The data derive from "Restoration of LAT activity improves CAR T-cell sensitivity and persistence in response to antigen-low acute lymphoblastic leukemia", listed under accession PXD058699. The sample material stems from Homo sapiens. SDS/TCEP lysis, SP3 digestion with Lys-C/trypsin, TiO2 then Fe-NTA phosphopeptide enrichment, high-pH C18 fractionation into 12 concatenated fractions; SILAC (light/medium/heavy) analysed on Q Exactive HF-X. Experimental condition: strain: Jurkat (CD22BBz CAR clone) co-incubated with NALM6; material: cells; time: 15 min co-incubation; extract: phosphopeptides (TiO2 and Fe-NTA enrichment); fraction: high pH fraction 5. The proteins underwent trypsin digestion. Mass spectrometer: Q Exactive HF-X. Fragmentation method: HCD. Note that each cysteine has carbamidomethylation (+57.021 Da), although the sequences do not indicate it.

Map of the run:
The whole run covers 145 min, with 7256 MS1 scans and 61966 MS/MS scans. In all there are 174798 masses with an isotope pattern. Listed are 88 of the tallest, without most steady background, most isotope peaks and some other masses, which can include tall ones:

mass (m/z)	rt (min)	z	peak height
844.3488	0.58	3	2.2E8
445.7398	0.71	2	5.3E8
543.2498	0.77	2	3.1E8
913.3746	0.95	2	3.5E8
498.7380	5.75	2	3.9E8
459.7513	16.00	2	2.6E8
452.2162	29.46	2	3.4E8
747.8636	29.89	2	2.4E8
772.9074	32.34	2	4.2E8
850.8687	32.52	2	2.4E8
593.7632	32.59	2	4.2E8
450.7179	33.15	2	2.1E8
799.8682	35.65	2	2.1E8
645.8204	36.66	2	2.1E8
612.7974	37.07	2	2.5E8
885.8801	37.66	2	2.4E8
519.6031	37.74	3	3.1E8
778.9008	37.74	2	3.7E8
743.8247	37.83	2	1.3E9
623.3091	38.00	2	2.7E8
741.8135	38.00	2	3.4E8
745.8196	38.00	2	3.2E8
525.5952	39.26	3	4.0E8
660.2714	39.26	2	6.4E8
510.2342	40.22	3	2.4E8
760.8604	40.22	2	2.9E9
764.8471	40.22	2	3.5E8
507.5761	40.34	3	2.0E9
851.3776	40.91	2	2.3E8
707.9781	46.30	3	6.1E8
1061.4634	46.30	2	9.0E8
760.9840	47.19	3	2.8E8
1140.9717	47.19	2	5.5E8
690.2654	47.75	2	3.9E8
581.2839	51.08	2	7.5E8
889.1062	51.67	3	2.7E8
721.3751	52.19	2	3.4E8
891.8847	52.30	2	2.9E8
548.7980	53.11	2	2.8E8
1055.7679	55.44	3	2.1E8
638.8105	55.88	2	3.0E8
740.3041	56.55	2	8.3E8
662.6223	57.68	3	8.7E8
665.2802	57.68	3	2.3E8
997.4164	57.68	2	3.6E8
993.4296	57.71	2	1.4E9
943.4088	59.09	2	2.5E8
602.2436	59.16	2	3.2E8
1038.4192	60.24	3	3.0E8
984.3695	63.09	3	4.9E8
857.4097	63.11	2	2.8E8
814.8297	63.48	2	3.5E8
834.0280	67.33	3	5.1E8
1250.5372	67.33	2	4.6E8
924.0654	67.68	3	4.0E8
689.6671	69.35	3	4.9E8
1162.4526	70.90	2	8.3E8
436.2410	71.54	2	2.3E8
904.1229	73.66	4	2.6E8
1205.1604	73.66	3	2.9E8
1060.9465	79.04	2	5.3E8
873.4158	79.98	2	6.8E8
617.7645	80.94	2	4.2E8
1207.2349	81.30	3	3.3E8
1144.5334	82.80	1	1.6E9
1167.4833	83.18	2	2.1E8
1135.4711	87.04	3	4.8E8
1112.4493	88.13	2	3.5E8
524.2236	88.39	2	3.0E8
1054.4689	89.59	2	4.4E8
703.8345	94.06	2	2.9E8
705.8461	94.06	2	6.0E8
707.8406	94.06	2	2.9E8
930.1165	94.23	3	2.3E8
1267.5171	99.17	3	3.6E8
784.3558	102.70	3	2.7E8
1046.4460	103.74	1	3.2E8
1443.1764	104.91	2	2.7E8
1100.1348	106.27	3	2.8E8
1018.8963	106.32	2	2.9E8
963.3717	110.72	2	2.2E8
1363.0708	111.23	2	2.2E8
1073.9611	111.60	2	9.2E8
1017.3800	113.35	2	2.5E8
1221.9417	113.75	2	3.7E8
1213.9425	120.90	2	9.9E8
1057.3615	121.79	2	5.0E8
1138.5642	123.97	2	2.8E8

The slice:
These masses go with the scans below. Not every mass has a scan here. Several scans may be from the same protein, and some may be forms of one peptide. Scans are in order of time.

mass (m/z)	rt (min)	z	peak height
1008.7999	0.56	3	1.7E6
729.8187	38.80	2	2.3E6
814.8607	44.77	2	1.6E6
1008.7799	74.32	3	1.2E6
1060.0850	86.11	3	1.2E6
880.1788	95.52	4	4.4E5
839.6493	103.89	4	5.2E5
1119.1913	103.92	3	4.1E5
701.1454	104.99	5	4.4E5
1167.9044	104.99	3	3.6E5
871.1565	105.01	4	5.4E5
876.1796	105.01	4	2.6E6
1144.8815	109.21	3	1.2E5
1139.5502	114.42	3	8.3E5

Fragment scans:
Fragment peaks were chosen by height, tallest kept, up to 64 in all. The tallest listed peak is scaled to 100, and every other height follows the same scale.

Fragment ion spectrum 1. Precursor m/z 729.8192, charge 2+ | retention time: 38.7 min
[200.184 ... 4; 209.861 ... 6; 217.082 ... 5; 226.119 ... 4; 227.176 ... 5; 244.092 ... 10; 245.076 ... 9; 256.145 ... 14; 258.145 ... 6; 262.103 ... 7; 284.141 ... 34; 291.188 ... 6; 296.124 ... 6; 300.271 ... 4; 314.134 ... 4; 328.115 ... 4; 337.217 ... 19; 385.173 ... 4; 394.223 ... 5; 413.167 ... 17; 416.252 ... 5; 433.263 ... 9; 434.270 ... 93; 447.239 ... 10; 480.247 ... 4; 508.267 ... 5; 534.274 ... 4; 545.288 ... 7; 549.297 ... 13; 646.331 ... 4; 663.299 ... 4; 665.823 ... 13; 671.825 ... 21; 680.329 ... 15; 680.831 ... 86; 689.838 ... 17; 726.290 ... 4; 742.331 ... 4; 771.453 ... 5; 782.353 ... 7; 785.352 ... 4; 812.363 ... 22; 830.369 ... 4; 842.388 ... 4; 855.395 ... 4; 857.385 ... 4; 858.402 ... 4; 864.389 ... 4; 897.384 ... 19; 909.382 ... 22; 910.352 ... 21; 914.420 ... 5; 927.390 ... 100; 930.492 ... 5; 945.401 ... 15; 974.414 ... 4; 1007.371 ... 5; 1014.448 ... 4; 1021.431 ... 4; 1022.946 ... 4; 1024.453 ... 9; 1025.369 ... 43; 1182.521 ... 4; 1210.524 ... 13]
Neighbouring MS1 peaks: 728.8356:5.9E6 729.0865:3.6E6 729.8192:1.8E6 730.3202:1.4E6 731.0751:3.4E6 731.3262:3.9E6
Best candidate: R[Label:13C(6)]QSS[Phospho]SYDDPWK[Label:2H(4)] 75%; R[Label:13C(6)]QS[Phospho]SSYDDPWK[Label:2H(4)] 20%
Protein: RalBP1-associated Eps domain-containing protein 1 (REPS1, Q96D71)
Explained peaks (best match):
- b8-H3PO4, 927.39
- y3, 434.27
- precursor-H3PO4++, 680.83
- b8, 1025.37
- int. PW, 284.14
- b7-H3PO4, 812.36
- y2, 337.22
- int. PW-CO, 256.15
- b10-H3PO4, 1210.52
- y4, 549.30
- b4-H3PO4, 447.24
- b2, 291.19
- y7, 914.42
- b5-H3PO4, 534.27
- int. DDP, 328.12

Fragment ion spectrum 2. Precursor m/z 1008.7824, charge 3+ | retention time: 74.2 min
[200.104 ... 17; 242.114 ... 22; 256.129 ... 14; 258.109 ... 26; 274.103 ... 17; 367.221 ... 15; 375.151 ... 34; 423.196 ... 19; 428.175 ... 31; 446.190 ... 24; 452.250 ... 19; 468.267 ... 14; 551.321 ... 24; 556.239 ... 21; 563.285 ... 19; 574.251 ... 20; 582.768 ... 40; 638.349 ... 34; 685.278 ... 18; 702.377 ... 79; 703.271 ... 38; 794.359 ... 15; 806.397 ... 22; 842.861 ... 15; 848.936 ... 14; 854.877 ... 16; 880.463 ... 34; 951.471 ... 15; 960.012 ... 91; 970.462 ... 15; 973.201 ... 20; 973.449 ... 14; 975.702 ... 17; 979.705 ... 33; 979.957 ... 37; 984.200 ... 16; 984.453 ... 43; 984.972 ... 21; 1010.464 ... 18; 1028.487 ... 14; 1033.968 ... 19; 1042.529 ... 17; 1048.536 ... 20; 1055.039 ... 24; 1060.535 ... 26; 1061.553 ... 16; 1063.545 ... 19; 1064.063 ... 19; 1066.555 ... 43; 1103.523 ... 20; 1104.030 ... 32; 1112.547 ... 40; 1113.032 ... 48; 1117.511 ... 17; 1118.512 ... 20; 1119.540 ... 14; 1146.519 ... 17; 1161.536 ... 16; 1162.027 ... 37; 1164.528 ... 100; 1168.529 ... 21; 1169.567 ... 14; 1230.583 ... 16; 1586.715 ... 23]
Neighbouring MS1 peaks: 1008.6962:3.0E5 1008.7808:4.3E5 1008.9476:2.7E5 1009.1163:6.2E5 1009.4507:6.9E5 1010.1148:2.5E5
Best candidate: TSADAQEPASPVVSPQQS[Phospho]PPTS[Phospho]PHTWR[Label:13C(6)] 80%; TSADAQEPASPVVSPQQS[Phospho]PPT[Phospho]SPHTWR[Label:13C(6)] 10%; anything else 10%
Protein: RalBP1-associated Eps domain-containing protein 1 (REPS1, Q96D71)
Explained peaks (best match):
- y9, 1164.53
- y5, 702.38
- y9-H3PO4, 1066.56
- y9++, 582.77
- y20-H3PO4++, 1112.55
- y20++ isotope, 1162.03
- b4, 375.15
- b5-H2O, 428.18
- int. ADA, 258.11
- b5, 446.19
- int. PASPVV, 551.32
- y13-H3PO4, 1586.72
- b3-H2O, 242.11
- y17-H3PO4++, 984.97
- b6-H2O, 556.24
- b6, 574.25
- y17++, 1033.97
- int. PASPV, 452.25
- b7-H2O, 685.28
- int. SAD, 274.10
- y9-H2O, 1146.52
- y20++, 1161.54
- y2, 367.22
- y13++, 842.86
- y3, 468.27
- y18-H3PO4++, 1028.49
- int. PAS, 256.13

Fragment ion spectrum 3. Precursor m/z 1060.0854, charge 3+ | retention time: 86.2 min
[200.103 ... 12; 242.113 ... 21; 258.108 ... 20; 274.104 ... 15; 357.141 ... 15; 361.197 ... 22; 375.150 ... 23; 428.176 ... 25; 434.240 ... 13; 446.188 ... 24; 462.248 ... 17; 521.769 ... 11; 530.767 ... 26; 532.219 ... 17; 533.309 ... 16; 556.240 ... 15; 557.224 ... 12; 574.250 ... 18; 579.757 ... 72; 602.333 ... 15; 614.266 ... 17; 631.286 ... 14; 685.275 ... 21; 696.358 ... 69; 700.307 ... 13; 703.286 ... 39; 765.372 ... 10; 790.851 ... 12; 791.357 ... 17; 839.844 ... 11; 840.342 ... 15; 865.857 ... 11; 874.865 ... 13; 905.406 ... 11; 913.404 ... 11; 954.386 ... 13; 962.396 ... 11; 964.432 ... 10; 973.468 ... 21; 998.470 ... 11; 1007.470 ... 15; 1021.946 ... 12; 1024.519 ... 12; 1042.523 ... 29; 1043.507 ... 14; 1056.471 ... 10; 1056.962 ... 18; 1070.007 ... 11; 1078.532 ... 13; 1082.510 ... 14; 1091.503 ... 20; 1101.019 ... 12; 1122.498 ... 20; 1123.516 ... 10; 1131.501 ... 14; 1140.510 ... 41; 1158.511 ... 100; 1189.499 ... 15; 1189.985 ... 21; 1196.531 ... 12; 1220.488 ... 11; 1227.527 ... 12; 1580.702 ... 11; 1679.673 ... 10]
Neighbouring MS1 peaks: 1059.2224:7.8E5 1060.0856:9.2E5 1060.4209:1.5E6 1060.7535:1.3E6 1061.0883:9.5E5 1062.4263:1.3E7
Best candidate: TSADAQEPAS[Phospho]PVVS[Phospho]PQQS[Phospho]PPTS[Phospho]PHTWR 85%; anything else 15%
Protein: RalBP1-associated Eps domain-containing protein 1 (REPS1, Q96D71)
Explained peaks:
- y9, 1158.51
- y9++, 579.76
- y5, 696.36
- y9-H2O, 1140.51
- b7, 703.29
- y9-H3PO4++, 530.77
- b5-H2O, 428.18
- b5, 446.19
- b4, 375.15
- y2, 361.20
- b3-H2O, 242.11
- b7-H2O, 685.28
- int. QE, 258.11
- b6, 574.25
- y10-H3PO4++, 614.27
- y3, 462.25
- y13-H3PO4++ isotope, 791.36
- int. PAS[Phospho]PV, 532.22
- b4-H2O, 357.14
- int. SAD, 274.10
- y20-H3PO4++, 1189.50
- b6-H2O, 556.24
- y13++ isotope, 840.34
- int. PAS[Phospho]PVV, 631.29
- int. AQ, 200.10
- y10-H3PO4, 1227.53
- y17-H3PO4++, 1021.95
- b6-NH3, 557.22
- y13-H3PO4++, 790.85
- y13++, 839.84
- y13-H3PO4, 1580.70
- y6-H3PO4, 765.37

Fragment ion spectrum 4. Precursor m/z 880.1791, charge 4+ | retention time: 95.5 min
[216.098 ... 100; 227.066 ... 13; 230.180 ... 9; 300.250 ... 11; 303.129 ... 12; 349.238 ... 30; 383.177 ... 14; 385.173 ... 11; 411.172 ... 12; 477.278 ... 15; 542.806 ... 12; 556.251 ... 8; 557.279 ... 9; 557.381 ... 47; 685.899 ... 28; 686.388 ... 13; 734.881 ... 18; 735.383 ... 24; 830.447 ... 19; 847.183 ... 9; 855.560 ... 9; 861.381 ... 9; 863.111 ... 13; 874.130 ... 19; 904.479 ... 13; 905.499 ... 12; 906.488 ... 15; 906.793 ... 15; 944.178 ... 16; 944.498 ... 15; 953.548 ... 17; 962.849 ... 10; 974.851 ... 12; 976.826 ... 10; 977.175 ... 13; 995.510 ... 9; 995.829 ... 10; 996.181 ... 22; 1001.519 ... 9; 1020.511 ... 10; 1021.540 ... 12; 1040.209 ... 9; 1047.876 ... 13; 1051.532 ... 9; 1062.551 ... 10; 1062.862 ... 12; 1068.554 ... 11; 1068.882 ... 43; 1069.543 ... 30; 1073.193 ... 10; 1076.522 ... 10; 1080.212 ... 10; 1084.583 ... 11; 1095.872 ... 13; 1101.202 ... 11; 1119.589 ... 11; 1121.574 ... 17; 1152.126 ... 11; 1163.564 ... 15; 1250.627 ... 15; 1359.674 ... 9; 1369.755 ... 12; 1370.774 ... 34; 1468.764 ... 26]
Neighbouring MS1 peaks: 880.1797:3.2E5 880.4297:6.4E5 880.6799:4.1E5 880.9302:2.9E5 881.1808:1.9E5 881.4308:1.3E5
Best candidate: SQSDDGPIMWVR[Label:13C(6)]PGEQM[Oxidation]IPTADMPK[Label:2H(4)]S[Phospho]PFK[Label:2H(4)]R[Label:13C(6)] 85%; anything else 15%
Protein: Lysine-specific demethylase 9 (RSBN1, Q5VWQ0)
Explained peaks:
- b2, 216.10
- y4, 557.38
- y12-H3PO4, 1370.77
- y12-H3PO4++, 685.90
- y12, 1468.76
- y12++ isotope, 735.38
- y12++, 734.88
- y7, 953.55
- y7++, 477.28
- y23+++, 944.50
- y22+++, 906.79
- y21+++, 863.11
- y18-H3PO4++, 1021.54
- y8++, 542.81
- b3, 303.13
- y8, 1084.58
- int. PTAD, 385.17
- y20-H3PO4++, 1152.13
- y25+++, 995.83
- y24+++, 976.83
- y7-H3PO4, 855.56
- int. PK[Label:2H(4)], 230.18
- y22++, 1359.67

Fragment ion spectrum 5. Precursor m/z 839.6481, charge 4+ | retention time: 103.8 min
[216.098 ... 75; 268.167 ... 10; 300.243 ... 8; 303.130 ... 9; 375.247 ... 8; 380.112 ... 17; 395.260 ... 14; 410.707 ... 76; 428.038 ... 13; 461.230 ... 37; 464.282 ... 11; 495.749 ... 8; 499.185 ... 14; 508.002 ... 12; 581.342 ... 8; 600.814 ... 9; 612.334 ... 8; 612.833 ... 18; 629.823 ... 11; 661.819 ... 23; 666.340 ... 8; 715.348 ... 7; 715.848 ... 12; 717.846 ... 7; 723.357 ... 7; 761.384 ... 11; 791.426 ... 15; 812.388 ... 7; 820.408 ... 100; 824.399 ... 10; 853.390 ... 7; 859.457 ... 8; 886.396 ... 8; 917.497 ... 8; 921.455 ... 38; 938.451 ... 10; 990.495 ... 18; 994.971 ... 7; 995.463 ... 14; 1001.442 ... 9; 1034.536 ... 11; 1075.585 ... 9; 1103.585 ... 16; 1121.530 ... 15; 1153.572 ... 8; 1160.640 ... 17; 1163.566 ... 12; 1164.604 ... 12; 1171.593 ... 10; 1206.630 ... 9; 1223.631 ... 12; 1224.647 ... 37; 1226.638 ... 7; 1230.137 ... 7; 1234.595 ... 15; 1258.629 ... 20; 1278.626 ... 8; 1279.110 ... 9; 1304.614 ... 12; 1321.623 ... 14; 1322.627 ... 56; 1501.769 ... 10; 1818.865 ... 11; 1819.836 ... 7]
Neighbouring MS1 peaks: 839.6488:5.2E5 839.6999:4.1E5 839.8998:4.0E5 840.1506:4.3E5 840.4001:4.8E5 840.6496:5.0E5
Against scan 4, the neutral mass is about 162.12 Da lighter. The peaks in common include scan 4's b2 and b3. Moved by the same mass, divided by the ion's charge: that scan's y4 to 395.26 (y3 here), y7 to 791.43 (y6 here), y22++ to 1278.63 (y21++ here).
Best candidate: SQSDDGPIMWVR[Label:13C(6)]PGEQMIPTADM[Oxidation]PK[Label:2H(4)]S[Phospho]PFK[Label:2H(4)] 90%
Protein: Lysine-specific demethylase 9 (RSBN1, Q5VWQ0)
Explained peaks:
- b2, 216.10
- y11, 1322.63
- y11-H3PO4, 1224.65
- y11++, 661.82
- y11-CH4SO, 1258.63
- y11-H3PO4++, 612.83
- y6, 791.43
- y3, 395.26
- y11-H2O, 1304.61
- y11-CH4SO++, 629.82
- y4-H3PO4, 464.28
- int. GPI, 268.17
- b3, 303.13
- y21++, 1278.63

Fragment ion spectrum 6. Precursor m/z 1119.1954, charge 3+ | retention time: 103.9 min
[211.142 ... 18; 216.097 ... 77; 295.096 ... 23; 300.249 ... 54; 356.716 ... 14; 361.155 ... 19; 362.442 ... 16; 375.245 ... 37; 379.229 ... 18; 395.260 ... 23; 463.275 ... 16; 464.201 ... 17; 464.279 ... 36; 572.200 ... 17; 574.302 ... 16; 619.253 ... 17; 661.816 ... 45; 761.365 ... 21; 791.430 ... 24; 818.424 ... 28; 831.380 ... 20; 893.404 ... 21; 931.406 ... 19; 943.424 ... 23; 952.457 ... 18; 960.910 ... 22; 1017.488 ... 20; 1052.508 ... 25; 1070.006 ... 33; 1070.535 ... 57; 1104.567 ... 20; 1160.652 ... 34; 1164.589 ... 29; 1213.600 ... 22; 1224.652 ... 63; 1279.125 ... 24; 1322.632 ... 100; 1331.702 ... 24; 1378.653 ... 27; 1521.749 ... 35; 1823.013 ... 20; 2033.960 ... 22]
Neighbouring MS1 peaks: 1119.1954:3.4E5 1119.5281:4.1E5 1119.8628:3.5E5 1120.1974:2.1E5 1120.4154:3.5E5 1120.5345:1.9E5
The same neutral mass as scan 5, at another charge and at about the same time. Recurring here: scan 5's b2, y3, y6, y11 and y11++.
Best candidate: SQSDDGPIMWVR[Label:13C(6)]PGEQMIPTADM[Oxidation]PK[Label:2H(4)]S[Phospho]PFK[Label:2H(4)] 90%
Protein: Lysine-specific demethylase 9 (RSBN1, Q5VWQ0)
Explained peaks:
- y11, 1322.63
- b2, 216.10
- y11-H3PO4, 1224.65
- y18++, 1070.54
- y11++, 661.82
- y4-H3PO4, 464.28
- y27-H3PO4++, 1521.75
- b12, 1378.65
- y6, 791.43
- y3, 395.26
- b18, 2033.96
- b18++, 1017.49
- b15++, 831.38
- int. PI, 211.14
- b6-H2O, 572.20

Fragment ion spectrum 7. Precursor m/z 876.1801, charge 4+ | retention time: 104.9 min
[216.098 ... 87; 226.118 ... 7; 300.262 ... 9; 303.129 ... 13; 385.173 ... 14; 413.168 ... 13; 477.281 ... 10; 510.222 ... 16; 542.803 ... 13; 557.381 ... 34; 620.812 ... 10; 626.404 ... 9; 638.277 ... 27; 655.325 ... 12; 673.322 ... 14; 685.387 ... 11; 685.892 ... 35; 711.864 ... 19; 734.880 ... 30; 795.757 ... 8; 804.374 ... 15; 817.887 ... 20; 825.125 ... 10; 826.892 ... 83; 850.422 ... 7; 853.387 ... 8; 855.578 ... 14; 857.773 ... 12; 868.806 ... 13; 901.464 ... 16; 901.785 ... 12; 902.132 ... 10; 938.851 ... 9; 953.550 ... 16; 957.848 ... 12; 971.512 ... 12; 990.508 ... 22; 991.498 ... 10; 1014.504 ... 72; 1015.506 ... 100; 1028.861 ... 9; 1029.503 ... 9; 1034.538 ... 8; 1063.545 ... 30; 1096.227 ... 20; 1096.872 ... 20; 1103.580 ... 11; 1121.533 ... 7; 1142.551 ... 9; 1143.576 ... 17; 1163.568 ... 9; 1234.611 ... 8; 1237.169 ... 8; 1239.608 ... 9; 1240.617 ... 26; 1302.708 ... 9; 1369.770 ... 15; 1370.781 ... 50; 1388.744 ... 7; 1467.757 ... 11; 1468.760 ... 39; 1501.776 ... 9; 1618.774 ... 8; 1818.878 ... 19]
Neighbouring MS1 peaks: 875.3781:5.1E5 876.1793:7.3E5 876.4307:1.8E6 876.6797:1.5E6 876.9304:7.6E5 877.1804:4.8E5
Compared with scan 4, this peptide measures about 16.00 Da lighter. The peaks in common include scan 4's b2, b3, y4, y7, y7++, y8++, y12 and y12++. Shifted by that mass, divided by the ion's charge: scan 4's y21+++ to 857.77, y22+++ to 901.46, y24+++ to 971.51, y25+++ to 990.51.
Best candidate: SQSDDGPIMWVR[Label:13C(6)]PGEQMIPTADMPK[Label:2H(4)]S[Phospho]PFK[Label:2H(4)]R[Label:13C(6)] 90%
Protein: Lysine-specific demethylase 9 (RSBN1, Q5VWQ0)
Explained peaks:
- b2, 216.10
- y12-H3PO4, 1370.78
- y12, 1468.76
- y12-H3PO4++, 685.89
- y4, 557.38
- y12++, 734.88
- y25+++, 990.51
- y28+++, 1096.23
- y19++, 1143.58
- y7, 953.55
- y22+++, 901.46
- y7-H3PO4, 855.58
- int. PTAD, 385.17
- b3, 303.13
- y8++, 542.80
- y24+++, 971.51
- y21+++, 857.77
- y7++, 477.28
- y22-H3PO4++, 1302.71
- y5-H3PO4, 626.40
- y26+++, 1028.86
- y20+++, 795.76
- y21-H3PO4++, 1237.17

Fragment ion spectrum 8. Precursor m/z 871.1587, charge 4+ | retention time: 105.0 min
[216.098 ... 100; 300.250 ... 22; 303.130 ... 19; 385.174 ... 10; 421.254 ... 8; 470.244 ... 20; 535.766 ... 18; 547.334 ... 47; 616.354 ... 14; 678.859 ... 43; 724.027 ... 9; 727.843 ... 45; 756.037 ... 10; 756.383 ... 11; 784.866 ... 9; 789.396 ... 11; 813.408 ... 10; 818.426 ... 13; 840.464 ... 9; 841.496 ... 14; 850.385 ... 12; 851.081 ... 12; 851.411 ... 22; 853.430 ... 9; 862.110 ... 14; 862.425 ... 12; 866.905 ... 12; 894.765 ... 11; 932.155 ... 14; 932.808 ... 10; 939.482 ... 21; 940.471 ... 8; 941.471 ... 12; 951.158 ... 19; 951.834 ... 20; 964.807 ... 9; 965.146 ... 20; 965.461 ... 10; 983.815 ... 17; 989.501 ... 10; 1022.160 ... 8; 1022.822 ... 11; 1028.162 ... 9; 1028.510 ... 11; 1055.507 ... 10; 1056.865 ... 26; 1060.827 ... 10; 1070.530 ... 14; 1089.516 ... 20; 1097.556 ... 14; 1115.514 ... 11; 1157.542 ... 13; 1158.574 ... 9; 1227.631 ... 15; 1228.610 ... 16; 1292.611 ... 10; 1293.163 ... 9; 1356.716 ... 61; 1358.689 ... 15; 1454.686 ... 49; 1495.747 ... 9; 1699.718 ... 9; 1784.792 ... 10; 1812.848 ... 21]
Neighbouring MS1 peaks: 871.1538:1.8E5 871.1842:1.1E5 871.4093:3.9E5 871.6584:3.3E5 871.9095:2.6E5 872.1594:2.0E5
Against scan 7, the neutral mass is about 20.09 Da lighter. Shared peaks include that scan's b2 and b3. Moved by the same mass, divided by the ion's charge: that scan's y21+++ to 851.08, y22+++ to 894.77, y24+++ to 964.81, y25+++ to 983.82, y26+++ to 1022.16.
Best candidate: SQSDDGPIMWVRPGEQMIPTADMPKS[Phospho]PFKR 90%
Protein: Lysine-specific demethylase 9 (RSBN1, Q5VWQ0)
Explained peaks:
- b2, 216.10
- y12-H3PO4, 1356.72
- y12, 1454.69
- y4, 547.33
- y12++, 727.84
- y12-H3PO4++, 678.86
- y21+++ isotope, 851.41
- y7, 939.48
- y28+++, 1089.52
- y7++, 470.24
- y24+++ isotope, 965.15
- b3, 303.13
- y8++, 535.77
- y25+++, 983.82
- y8, 1070.53
- y5-H3PO4, 616.35
- y7-H3PO4, 841.50
- y21+++, 851.08
- precursor-NH3++++, 866.91
- y22+++, 894.77
- y19+++, 756.04
- int. PTAD, 385.17
- y18++, 1055.51
- y24+++, 964.81
- y26+++, 1022.16
- y7-H3PO4++, 421.25

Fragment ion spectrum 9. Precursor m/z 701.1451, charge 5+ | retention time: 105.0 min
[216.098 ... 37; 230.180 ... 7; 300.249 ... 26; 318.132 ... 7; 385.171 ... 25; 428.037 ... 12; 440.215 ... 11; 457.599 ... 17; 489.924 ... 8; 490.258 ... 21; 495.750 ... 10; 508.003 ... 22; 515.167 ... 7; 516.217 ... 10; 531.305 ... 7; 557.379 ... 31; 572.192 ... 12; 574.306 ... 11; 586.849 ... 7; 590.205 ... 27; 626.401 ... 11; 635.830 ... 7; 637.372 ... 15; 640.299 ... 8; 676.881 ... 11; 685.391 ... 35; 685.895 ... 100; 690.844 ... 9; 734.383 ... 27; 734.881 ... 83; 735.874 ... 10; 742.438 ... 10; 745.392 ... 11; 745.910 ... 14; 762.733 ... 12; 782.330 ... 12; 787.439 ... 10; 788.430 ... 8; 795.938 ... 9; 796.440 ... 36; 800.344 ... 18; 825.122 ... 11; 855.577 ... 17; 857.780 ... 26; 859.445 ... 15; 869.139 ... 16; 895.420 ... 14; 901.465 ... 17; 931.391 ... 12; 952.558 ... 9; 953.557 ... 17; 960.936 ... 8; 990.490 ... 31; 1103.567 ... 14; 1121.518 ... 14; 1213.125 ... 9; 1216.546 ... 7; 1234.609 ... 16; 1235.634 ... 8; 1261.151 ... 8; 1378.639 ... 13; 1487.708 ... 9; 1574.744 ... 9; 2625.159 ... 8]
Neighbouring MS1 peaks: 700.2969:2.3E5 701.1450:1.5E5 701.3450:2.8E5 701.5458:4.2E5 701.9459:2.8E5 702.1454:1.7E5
The same neutral mass as scan 7, in a different charge state and at about the same time. The peaks in common include that scan's b2, y4, y7, y12++, y21+++ and y22+++.
Best candidate: SQSDDGPIMWVR[Label:13C(6)]PGEQMIPTADMPK[Label:2H(4)]S[Phospho]PFK[Label:2H(4)]R[Label:13C(6)] 90%
Protein: Lysine-specific demethylase 9 (RSBN1, Q5VWQ0)
Explained peaks:
- y12-H3PO4++, 685.90
- y12++, 734.88
- b2, 216.10
- y4, 557.38
- b6, 590.21
- y21+++, 857.78
- int. PTAD, 385.17
- y12+++, 490.26
- b8, 800.34
- y7, 953.56
- y7-H3PO4, 855.58
- y22+++, 901.47
- y11-H3PO4++, 637.37
- b16++, 895.42
- b12, 1378.64
- b8-H2O, 782.33
- y19+++, 762.73
- b9, 931.39
- b6-H2O, 572.19
- y5-H3PO4, 626.40
- int. PTADM, 516.22
- y13-H3PO4++, 742.44
- b17++, 960.94
- y10++, 635.83
- y10-H3PO4++, 586.85
- b11, 1216.55
- int. PK[Label:2H(4)], 230.18
- b5-H2O, 515.17

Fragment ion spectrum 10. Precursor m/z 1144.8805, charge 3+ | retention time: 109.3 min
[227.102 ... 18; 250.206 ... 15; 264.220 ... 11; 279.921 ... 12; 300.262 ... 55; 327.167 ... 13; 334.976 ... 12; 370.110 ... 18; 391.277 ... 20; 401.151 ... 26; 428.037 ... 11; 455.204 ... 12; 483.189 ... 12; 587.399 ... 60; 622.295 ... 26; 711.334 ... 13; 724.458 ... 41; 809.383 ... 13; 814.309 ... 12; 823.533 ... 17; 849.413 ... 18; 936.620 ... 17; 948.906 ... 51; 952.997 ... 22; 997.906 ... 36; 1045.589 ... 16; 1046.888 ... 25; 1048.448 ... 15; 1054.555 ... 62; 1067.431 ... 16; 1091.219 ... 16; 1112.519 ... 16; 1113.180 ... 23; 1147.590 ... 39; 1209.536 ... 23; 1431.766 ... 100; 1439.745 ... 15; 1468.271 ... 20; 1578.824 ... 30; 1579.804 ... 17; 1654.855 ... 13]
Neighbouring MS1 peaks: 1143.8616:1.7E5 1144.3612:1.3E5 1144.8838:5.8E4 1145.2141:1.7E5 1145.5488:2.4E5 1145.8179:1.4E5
Best candidate: S[Phospho]PSM[Oxidation]PSLNQTWPELNQSSEDTAIVHPVPIR[Label:13C(6)] 75%; SPS[Phospho]M[Oxidation]PSLNQTWPELNQSSEDTAIVHPVPIR[Label:13C(6)] 5%; SPSM[Oxidation]PS[Phospho]LNQTWPELNQSSEDTAIVHPVPIR[Label:13C(6)] 5%
Protein: a variant or close relative of RalBP1-associated Eps domain-containing protein 1 (REPS1, Q96D71)
Explained peaks (best match):
- y19++, 1054.56
- y5, 587.40
- y6, 724.46
- y20++, 1147.59
- b4-H3PO4, 401.15
- y3, 391.28
- y8, 936.62
- y7, 823.53
- y15, 1654.86

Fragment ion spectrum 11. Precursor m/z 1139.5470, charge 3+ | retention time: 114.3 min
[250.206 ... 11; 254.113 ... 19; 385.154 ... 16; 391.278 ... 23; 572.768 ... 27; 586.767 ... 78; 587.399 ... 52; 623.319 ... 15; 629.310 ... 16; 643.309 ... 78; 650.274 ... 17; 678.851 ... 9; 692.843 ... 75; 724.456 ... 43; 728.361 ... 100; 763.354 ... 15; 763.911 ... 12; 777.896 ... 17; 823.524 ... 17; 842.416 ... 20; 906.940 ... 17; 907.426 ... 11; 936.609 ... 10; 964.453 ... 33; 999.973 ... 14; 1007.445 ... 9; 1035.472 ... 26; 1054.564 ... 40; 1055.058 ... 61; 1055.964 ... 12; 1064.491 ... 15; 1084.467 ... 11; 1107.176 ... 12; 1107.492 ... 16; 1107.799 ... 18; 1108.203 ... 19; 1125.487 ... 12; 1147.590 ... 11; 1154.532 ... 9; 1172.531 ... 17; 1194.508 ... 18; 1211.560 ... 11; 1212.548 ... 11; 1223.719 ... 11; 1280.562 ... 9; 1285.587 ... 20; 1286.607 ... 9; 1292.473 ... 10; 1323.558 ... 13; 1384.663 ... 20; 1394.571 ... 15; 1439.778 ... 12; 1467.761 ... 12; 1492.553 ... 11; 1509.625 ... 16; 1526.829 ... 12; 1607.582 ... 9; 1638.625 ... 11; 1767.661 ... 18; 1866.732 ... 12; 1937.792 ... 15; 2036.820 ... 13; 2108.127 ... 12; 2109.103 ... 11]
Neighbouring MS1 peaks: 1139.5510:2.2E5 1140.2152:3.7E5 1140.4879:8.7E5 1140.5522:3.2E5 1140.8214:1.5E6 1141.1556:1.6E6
Best candidate: S[Phospho]PSMPSLNQTWPELNQSSEDTAIVHPVPIR[Label:13C(6)] 80%; SPS[Phospho]MPSLNQTWPELNQSSEDTAIVHPVPIR[Label:13C(6)] 5%
Protein: a variant or close relative of RalBP1-associated Eps domain-containing protein 1 (REPS1, Q96D71)
Explained peaks (best match):
- y19++ isotope, 1055.06
- y5, 587.40
- y6, 724.46
- y19++, 1054.56
- y3, 391.28
- b3-H3PO4, 254.11
- y7, 823.52
- b4-H3PO4, 385.15
- y19, 2108.13
- y26++, 1467.76
- y14, 1526.83
- y13, 1439.78
- y14++, 763.91
- y20++, 1147.59
- y11, 1223.72
- b11-H3PO4, 1211.56
- y8, 936.61

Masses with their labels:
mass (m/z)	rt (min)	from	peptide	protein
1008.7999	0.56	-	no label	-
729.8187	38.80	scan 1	R[Label:13C(6)]QSS[Phospho]SYDDPWK[Label:2H(4)] (site uncertain)	REPS1
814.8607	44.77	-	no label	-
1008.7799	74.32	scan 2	TSADAQEPASPVVSPQQS[Phospho]PPTS[Phospho]PHTWR[Label:13C(6)] (site uncertain)	REPS1
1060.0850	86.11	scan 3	TSADAQEPAS[Phospho]PVVS[Phospho]PQQS[Phospho]PPTS[Phospho]PHTWR	REPS1
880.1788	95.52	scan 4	SQSDDGPIMWVR[Label:13C(6)]PGEQM[Oxidation]IPTADMPK[Label:2H(4)]S[Phospho]PFK[Label:2H(4)]R[Label:13C(6)]	RSBN1
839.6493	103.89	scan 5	SQSDDGPIMWVR[Label:13C(6)]PGEQMIPTADM[Oxidation]PK[Label:2H(4)]S[Phospho]PFK[Label:2H(4)]	RSBN1
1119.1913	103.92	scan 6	SQSDDGPIMWVR[Label:13C(6)]PGEQMIPTADM[Oxidation]PK[Label:2H(4)]S[Phospho]PFK[Label:2H(4)]	RSBN1
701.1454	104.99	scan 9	SQSDDGPIMWVR[Label:13C(6)]PGEQMIPTADMPK[Label:2H(4)]S[Phospho]PFK[Label:2H(4)]R[Label:13C(6)]	RSBN1
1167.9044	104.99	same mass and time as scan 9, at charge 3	SQSDDGPIMWVR[Label:13C(6)]PGEQMIPTADMPK[Label:2H(4)]S[Phospho]PFK[Label:2H(4)]R[Label:13C(6)]	RSBN1
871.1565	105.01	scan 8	SQSDDGPIMWVRPGEQMIPTADMPKS[Phospho]PFKR	RSBN1
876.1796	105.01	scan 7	SQSDDGPIMWVR[Label:13C(6)]PGEQMIPTADMPK[Label:2H(4)]S[Phospho]PFK[Label:2H(4)]R[Label:13C(6)]	RSBN1
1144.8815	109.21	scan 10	S[Phospho]PSM[Oxidation]PSLNQTWPELNQSSEDTAIVHPVPIR[Label:13C(6)] (site uncertain)	a variant or close relative of REPS1
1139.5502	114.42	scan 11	S[Phospho]PSMPSLNQTWPELNQSSEDTAIVHPVPIR[Label:13C(6)] (site uncertain)	a variant or close relative of REPS1

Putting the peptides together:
- Scans 1, 2, 3, 10 and 11: 3 peptides of RalBP1-associated Eps domain-containing protein 1 (REPS1, Q96D71) or of its close relatives.
- Scans 4, 5, 6, 7, 8 and 9: 2 peptides of Lysine-specific demethylase 9 (RSBN1, Q5VWQ0). These scans cover residues 522-551 of its 802 residues.